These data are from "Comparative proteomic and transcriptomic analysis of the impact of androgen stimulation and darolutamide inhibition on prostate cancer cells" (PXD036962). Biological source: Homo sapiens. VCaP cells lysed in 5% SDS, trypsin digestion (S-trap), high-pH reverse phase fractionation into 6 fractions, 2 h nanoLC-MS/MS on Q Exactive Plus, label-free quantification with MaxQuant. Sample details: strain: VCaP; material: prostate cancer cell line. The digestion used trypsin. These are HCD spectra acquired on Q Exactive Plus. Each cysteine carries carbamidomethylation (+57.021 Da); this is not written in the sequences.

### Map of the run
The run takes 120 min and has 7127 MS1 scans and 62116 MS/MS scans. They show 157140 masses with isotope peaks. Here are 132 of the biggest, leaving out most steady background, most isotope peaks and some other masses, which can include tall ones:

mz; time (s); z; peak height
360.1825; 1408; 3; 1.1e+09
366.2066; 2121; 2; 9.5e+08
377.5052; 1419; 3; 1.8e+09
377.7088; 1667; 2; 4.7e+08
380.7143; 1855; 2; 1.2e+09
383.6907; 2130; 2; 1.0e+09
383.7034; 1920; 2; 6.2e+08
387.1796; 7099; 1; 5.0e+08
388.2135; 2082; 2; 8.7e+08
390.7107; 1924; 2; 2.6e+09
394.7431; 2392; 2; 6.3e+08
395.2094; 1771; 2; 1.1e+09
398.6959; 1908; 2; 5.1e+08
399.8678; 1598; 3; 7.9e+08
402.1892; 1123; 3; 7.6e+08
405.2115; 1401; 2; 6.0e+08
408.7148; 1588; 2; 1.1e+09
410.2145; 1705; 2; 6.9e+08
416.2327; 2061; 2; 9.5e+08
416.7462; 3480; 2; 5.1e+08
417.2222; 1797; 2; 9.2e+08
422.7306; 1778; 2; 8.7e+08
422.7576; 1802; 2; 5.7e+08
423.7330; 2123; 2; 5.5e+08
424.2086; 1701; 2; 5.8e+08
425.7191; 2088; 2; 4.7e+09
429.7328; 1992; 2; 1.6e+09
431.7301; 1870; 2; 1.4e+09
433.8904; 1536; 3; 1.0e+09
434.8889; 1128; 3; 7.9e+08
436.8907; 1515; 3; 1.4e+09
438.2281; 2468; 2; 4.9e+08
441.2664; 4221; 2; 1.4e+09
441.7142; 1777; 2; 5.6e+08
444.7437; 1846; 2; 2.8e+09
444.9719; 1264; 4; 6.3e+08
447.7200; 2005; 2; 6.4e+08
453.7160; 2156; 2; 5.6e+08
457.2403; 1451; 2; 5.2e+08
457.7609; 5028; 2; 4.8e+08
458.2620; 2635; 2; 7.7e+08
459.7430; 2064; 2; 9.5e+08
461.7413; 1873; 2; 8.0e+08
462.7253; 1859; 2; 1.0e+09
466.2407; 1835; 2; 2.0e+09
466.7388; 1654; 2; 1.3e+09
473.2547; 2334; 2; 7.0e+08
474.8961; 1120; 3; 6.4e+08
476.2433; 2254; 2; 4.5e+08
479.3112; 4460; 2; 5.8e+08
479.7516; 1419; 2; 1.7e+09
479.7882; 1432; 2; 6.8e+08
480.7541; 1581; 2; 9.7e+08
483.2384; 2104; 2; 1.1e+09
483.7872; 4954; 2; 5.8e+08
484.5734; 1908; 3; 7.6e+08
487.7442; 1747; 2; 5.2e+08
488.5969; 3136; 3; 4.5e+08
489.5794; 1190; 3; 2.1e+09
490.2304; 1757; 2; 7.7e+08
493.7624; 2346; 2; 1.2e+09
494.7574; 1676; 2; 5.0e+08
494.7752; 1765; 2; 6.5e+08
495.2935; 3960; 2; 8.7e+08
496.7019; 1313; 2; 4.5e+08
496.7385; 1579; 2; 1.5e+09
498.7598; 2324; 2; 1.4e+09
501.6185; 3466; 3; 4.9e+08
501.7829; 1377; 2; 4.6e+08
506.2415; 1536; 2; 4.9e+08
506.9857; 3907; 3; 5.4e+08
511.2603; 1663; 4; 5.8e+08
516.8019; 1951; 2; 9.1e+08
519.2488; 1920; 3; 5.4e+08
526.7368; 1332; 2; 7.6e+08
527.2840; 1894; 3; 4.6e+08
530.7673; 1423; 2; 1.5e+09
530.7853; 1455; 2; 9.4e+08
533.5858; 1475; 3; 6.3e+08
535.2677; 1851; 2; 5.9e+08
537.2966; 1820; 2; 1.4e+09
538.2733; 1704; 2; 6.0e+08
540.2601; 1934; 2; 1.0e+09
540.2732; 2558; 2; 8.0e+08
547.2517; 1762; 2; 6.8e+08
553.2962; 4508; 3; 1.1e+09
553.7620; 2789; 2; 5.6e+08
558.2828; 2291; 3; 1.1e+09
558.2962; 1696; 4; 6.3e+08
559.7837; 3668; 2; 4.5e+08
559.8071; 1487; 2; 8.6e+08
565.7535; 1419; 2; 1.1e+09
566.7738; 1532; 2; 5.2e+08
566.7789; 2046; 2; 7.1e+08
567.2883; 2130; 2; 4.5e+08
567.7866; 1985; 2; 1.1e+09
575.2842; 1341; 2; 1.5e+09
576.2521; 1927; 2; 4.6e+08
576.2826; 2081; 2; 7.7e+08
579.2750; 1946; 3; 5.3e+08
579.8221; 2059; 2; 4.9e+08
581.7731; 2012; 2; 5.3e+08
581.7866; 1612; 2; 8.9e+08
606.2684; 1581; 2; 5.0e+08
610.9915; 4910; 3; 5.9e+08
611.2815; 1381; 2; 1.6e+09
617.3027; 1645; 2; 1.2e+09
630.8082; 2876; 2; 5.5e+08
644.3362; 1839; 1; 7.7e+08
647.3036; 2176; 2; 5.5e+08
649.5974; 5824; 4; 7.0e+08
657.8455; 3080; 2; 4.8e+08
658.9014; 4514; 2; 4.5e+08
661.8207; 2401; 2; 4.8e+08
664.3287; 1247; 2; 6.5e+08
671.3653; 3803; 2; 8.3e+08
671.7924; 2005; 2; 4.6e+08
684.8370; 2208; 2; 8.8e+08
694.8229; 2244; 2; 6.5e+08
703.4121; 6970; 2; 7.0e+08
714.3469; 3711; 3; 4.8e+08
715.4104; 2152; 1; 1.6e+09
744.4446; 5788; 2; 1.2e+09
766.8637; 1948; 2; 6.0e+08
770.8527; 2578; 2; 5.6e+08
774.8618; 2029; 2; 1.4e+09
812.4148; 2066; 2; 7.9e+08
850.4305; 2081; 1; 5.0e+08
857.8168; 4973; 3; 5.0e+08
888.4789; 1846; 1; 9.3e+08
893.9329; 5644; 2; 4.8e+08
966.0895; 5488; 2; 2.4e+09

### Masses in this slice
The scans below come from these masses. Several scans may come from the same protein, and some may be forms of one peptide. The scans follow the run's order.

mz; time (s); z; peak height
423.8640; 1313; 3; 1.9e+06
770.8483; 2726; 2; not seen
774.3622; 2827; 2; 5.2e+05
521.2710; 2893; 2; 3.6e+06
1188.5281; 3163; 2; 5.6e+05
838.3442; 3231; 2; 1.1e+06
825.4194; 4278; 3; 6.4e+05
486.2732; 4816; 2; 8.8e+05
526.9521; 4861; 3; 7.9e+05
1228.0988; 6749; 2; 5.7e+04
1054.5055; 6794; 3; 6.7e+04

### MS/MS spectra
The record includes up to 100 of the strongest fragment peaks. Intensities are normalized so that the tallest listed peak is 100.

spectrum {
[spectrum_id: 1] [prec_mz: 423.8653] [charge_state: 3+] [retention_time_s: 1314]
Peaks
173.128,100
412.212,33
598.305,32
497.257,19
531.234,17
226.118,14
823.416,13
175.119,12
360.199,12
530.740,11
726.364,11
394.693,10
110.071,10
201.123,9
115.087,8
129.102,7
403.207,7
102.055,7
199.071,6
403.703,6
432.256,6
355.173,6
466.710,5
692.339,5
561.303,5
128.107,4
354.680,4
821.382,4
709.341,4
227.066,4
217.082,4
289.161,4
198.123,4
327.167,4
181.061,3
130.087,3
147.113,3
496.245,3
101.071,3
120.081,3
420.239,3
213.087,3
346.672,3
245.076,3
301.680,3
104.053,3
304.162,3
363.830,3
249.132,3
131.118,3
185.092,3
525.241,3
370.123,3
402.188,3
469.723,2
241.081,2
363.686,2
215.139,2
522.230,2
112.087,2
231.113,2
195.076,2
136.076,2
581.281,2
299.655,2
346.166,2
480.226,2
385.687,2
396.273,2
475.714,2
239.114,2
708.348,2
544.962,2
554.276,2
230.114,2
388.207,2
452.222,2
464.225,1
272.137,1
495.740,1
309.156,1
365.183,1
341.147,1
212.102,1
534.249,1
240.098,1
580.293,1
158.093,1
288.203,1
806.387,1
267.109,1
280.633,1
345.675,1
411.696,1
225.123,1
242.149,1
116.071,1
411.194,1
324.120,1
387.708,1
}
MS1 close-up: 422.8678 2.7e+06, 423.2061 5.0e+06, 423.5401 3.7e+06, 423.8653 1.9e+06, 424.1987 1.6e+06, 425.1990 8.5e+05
Fragment annotation:
175.12  y1 +R
726.36  y6
363.69  y6(2+)
823.42  y7 +P
412.21  y7(2+)
158.09  y1-NH3
708.35  y6-H2O
709.34  y6-NH3
354.68  y6-H2O(2+)
355.17  y6-NH3(2+)
806.39  y7-NH3
403.21  y7-H2O(2+)
403.70  y7-NH3(2+)
104.05  Imm-M
Peptide matches:
1) MEGEPPPVEER: 0.90
From: U11/U12 small nuclear ribonucleoprotein 48 kDa protein (SNRNP48, Q6IEG0)

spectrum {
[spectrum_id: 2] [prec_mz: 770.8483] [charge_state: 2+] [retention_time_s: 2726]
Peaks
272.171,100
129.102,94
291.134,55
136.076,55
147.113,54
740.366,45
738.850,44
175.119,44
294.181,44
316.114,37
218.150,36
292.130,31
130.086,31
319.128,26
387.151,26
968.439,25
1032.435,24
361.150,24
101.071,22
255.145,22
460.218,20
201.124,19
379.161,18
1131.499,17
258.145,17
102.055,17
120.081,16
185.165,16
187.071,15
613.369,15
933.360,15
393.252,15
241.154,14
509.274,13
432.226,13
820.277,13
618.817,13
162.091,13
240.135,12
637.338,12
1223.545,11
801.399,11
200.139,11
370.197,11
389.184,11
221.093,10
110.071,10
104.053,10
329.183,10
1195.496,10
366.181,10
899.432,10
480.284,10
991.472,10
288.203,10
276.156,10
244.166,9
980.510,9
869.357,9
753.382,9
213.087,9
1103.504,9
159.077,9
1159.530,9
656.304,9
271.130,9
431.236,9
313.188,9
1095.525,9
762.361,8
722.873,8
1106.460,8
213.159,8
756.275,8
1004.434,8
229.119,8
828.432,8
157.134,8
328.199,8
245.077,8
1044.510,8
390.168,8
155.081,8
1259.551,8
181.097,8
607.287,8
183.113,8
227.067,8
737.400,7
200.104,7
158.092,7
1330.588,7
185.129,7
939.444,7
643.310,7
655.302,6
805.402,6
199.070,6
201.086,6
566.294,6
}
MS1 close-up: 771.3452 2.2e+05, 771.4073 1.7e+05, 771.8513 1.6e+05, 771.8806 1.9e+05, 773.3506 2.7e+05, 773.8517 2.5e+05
Fragment annotation: nothing assigned
Peptide matches: unidentified

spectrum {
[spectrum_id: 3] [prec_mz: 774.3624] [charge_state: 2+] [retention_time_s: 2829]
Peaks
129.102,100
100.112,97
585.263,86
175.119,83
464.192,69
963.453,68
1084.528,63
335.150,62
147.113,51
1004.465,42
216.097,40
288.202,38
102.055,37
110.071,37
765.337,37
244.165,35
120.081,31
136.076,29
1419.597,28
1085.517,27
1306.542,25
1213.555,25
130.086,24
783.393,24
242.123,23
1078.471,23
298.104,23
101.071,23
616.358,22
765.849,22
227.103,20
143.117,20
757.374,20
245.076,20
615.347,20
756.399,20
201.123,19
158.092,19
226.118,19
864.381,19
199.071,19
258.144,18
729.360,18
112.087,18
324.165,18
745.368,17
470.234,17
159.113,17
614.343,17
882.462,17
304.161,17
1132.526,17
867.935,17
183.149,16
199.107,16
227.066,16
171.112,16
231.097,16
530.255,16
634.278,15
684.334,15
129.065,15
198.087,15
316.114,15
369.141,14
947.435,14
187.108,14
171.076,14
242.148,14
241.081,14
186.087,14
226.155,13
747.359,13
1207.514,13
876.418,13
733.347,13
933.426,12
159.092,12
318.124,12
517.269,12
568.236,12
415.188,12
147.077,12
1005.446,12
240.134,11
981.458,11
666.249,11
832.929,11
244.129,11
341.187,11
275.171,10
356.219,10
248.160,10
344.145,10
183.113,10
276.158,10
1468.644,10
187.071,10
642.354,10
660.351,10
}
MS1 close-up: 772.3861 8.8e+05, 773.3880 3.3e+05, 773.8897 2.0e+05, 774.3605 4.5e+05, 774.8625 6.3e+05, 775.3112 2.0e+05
Fragment annotation:
175.12  y1 +R
335.15  y2 +C
464.19  y3 +E
666.25  y5 +SD
864.38  y7 +VV
963.45  y8 +V
1078.47  y9 +D
1207.51  y10 +E
242.12  b2 +(fo)-GR
341.19  b3 +V
470.23  b4 +E
585.26  b5 +D
684.33  b6 +V
783.39  b7 +V
882.46  b8 +V
1084.53  b10 +SD
1213.56  b11 +E
158.09  y1-NH3
318.12  y2-NH3
324.17  b3-NH3
568.24  b5-NH3
765.85  prec-NH3(2+)
344.15  int. VED
102.06  Imm-E
112.09  Imm-R-NH3
Peptide matches:
1) (fo)-GRVEDVVVSDECR: 0.85
From: Glucosamine 6-phosphate N-acetyltransferase (GNPNAT1, Q96EK6)

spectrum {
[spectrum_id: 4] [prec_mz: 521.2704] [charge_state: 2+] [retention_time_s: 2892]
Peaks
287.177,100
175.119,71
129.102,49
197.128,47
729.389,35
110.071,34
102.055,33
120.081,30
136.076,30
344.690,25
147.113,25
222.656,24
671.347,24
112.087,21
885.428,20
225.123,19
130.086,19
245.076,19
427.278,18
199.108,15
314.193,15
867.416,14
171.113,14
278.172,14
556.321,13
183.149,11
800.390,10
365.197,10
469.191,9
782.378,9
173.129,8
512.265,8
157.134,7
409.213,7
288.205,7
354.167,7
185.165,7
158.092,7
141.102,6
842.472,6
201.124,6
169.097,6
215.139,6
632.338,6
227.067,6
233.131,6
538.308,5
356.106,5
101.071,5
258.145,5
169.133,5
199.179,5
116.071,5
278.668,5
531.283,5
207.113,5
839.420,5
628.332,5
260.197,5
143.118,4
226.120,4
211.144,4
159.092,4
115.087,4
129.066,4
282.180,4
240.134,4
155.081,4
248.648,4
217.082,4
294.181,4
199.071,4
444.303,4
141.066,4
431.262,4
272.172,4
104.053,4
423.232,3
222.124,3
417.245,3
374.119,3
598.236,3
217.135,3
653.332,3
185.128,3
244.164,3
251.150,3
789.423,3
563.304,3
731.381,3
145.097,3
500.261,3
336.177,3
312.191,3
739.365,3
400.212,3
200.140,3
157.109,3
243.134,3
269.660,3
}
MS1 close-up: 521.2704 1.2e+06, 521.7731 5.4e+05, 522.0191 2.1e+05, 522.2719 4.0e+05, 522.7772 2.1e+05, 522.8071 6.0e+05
Fragment annotation:
175.12  y1 +R
444.30  y3 +LR
287.18  y4(2+) +E
344.69  y5(2+) +D
409.21  y6(2+) +E
225.12  b2 +(pyro)-QL
354.17  b3 +E
469.19  b4 +D
598.24  b5 +E
867.42  b7 +LR
157.11  y1-H2O
158.09  y1-NH3
314.19  y2-NH3
427.28  y3-NH3
556.32  y4-NH3
278.17  y4-H2O(2+)
278.67  y4-NH3(2+)
671.35  y5-NH3
336.18  y5-NH3(2+)
800.39  y6-NH3
400.21  y6-H2O(2+)
207.11  b2-H2O
197.13  a2
839.42  a7
512.27  prec-H2O(2+)
356.11  int. EDE-H2O
374.12  int. EDE
101.07  Imm-Q
102.06  Imm-E
112.09  Imm-R-NH3
Peptide matches:
1) (pyro)-QLEDELRR: 0.98
From: Protein Hook homolog 2 (HOOK2, Q96ED9)

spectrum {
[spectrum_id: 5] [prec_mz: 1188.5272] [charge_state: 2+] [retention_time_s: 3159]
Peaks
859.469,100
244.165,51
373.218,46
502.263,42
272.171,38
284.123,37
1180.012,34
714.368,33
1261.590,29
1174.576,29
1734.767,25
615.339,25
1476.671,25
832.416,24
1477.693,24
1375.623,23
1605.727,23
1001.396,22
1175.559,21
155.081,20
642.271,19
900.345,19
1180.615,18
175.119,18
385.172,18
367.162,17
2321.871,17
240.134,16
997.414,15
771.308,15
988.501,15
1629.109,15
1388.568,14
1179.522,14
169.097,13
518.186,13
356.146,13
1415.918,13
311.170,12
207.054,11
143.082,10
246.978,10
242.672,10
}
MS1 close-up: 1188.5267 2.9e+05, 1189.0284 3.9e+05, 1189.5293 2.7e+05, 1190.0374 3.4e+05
Fragment annotation:
175.12  y1 +R
272.17  y2 +P
373.22  y3 +T
502.26  y4 +E
615.34  y5 +I
859.47  y7 +PF
988.50  y8 +E
1174.58  y10 +GE
1261.59  y11 +S
1375.62  y12 +N
1476.67  y13 +T
1605.73  y14 +E
1734.77  y15 +E
155.08  b2 +PG
284.12  b3 +E
385.17  b4 +T
642.27  b6 +QE
771.31  b7 +E
900.35  b8 +E
1001.40  b9 +T
1388.57  b13
367.16  b4-H2O
1179.52  prec-H2O(2+)
1180.01  prec-NH3(2+)
Peptide matches:
1) PGETQEEETNSGEEPFIETPR: 0.99
From: Beclin-1 (BECN1, Q14457)

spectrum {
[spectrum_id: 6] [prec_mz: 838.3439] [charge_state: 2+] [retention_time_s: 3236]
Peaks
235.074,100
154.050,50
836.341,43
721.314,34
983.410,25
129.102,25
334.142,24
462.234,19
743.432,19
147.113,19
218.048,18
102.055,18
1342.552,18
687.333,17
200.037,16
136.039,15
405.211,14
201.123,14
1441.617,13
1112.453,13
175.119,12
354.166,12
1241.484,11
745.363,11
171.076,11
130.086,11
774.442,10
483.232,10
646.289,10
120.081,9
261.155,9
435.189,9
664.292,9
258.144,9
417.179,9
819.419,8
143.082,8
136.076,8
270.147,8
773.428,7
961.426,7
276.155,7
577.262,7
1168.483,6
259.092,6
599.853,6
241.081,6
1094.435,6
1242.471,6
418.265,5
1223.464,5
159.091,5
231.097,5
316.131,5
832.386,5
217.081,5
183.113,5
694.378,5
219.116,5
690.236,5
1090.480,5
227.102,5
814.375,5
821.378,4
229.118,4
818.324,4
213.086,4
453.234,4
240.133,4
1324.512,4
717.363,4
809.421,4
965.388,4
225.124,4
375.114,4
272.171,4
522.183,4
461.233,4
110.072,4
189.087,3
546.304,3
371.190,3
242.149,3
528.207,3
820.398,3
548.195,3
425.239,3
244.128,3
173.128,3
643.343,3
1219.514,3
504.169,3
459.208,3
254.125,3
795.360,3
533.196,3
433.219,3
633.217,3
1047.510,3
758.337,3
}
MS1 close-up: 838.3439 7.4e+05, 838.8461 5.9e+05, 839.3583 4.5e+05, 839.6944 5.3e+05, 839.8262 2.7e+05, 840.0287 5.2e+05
Fragment annotation:
147.11  y1 +K
276.16  y2 +E
462.23  y3 +W
577.26  y4 +D
664.29  y5 +S
721.31  y6 +G
836.34  y7 +N(deam)
983.41  y8 +F
1112.45  y9 +E
1241.48  y10 +E
1342.55  y11 +T
1441.62  y12 +V
235.07  b2 +SM(ox)
334.14  b3 +V
435.19  b4 +T
129.10  y1-H2O
130.09  y1-NH3
258.14  y2-H2O
818.32  y7-H2O
1094.44  y9-H2O
171.08  b2-CH4SO
270.15  b3-CH4SO
316.13  b3-H2O
371.19  b4-CH4SO
417.18  b4-H2O
173.13  int. VT-CO
183.11  int. VT-H2O
201.12  int. VT
213.09  int. TE-H2O
231.10  int. TE
241.08  int. EE-H2O
259.09  int. EE
375.11  int. N(deam)GSD
459.21  int. VTEE
102.06  Imm-E
120.08  Imm-F
159.09  Imm-W
Peptide matches:
1) SM(ox)VTEEFN(deam)GSDWEK: 0.99
From: Centromere protein V (CENPV, Q7Z7K6)

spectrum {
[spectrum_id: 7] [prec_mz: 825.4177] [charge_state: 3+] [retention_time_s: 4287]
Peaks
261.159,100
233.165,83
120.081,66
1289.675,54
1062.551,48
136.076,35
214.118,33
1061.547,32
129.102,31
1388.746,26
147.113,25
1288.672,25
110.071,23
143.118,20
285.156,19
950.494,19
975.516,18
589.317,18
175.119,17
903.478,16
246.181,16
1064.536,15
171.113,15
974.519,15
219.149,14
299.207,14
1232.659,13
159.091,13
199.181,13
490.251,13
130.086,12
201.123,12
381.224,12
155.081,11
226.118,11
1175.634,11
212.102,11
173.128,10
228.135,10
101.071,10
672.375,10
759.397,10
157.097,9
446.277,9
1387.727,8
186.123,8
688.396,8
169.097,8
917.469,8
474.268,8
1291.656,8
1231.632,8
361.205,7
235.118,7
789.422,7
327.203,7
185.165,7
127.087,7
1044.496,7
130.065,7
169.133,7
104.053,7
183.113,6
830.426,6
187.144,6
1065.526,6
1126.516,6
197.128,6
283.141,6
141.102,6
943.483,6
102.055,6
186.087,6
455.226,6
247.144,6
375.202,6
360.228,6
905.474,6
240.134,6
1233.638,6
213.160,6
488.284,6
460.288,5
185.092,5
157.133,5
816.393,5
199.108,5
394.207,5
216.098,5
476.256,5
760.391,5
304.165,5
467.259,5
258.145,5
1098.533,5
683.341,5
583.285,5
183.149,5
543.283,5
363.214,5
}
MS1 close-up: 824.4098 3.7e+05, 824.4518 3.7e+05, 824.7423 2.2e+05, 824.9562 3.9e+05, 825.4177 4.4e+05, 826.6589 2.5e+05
Fragment annotation: nothing assigned
Peptide matches: not identified

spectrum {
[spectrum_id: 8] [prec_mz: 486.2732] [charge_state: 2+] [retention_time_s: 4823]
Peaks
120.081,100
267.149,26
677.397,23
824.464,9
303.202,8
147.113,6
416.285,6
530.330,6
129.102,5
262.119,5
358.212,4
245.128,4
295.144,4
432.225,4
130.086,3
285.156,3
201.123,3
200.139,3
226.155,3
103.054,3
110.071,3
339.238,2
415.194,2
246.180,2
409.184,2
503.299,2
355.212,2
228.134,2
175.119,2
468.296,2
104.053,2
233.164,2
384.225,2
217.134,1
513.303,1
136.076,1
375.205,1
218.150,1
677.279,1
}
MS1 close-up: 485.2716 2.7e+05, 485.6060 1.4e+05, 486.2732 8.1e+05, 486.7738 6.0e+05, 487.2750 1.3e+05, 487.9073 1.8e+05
Fragment annotation:
147.11  y1 +K
246.18  y2 +V
303.20  y3 +G
416.29  y4 +L
530.33  y5 +N
677.40  y6 +F
824.46  y7 +F
295.14  b2 +FF
129.10  y1-H2O
130.09  y1-NH3
513.30  y5-NH3
267.15  a2
200.14  int. NL-CO
228.13  int. NL
262.12  int. FN
285.16  int. NLG
375.21  int. FNL
384.23  int. NLGV
409.18  int. FFN
432.23  int. FNLG
120.08  Imm-F
Peptide matches:
1) FFFNLGVK: 0.99
From: OTU domain-containing protein 4 (OTUD4, Q01804)

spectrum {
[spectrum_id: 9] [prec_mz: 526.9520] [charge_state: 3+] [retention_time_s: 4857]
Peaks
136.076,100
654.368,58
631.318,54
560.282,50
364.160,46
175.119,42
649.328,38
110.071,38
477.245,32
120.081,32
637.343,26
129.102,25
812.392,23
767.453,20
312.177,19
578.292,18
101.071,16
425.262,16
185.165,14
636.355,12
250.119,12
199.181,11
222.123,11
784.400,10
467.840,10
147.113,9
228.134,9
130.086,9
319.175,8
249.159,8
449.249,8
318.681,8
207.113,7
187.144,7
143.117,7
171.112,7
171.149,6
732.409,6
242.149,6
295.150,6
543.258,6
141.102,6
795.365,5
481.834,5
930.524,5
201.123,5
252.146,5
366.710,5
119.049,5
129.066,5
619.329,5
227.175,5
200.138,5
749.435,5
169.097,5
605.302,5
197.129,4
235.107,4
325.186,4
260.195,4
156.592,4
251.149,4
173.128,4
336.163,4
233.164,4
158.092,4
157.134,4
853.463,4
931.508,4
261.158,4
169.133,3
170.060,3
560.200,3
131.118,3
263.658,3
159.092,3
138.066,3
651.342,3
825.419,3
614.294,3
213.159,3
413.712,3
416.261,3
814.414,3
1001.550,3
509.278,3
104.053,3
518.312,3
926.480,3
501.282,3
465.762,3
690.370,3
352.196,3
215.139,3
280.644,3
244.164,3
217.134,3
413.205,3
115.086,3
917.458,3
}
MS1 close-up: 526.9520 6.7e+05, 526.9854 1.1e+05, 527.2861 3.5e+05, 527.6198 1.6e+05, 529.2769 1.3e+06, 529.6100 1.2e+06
Fragment annotation:
175.12  y1 +R
312.18  y2 +H
156.59  y2(2+)
767.45  y6
930.52  y7 +Y
465.76  y7(2+)
509.28  y8(2+) +S
200.14  b2 +KA
649.33  b6
812.39  b7 +Y
158.09  y1-NH3
295.15  y2-NH3
325.19  y5-NH3(2+)
749.44  y6-H2O
631.32  b6-H2O
795.37  b7-NH3
784.40  a7
101.07  Imm-Q
110.07  Imm-H
120.08  Imm-F
136.08  Imm-Y
Peptide matches:
1) KAFSQSYTLIQHR: 0.65
2) KAFSQSTYLIQHR: 0.10
The order of two neighbouring residues is in doubt.

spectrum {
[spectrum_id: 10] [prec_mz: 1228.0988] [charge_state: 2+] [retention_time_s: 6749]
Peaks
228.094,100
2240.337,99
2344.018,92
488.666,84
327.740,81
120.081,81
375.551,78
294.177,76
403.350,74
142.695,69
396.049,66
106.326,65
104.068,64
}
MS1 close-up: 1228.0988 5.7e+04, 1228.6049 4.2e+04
Fragment annotation: nothing assigned
Peptide matches: unknown

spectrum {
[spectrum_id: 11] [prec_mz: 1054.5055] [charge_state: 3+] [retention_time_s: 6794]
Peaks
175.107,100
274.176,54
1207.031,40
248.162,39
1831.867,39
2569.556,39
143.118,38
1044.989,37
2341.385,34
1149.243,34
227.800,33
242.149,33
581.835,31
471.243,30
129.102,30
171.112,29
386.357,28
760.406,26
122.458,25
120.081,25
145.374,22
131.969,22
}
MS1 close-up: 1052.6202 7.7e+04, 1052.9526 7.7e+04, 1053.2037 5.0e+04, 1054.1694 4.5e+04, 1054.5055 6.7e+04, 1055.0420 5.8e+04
Fragment annotation:
1831.87  y15
171.11  b2 +GL
242.15  b3 +A
1044.99  b19(2+)
143.12  a2
Peptide matches:
1) GLAGIRDAM(ox)WELLTNESTNHSWDVLCR isolated at M+1: 0.45
From: Conserved oligomeric Golgi complex subunit 1 (COG1, Q8WTW3), if the peptide is right

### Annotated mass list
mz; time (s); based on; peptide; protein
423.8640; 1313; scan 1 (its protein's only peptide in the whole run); MEGEPPPVEER; SNRNP48 (rests on one peptide)
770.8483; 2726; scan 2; no label; -
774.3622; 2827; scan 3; (fo)-GRVEDVVVSDECR; GNPNAT1
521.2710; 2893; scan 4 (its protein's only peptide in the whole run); (pyro)-QLEDELRR; HOOK2 (rests on one peptide)
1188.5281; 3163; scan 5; PGETQEEETNSGEEPFIETPR; BECN1
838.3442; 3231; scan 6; SM(ox)VTEEFN(deam)GSDWEK; CENPV
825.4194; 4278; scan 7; no label; -
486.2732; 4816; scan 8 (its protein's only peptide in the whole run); FFFNLGVK; OTUD4 (rests on one peptide)
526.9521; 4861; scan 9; KAFSQSYTLIQHR (uncertain); -
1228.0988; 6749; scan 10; no label; -
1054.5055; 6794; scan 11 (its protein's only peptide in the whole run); GLAGIRDAM(ox)WELLTNESTNHSWDVLCR isolated at M+1 (only a guess); COG1, if the peptide is right (rests on one peptide)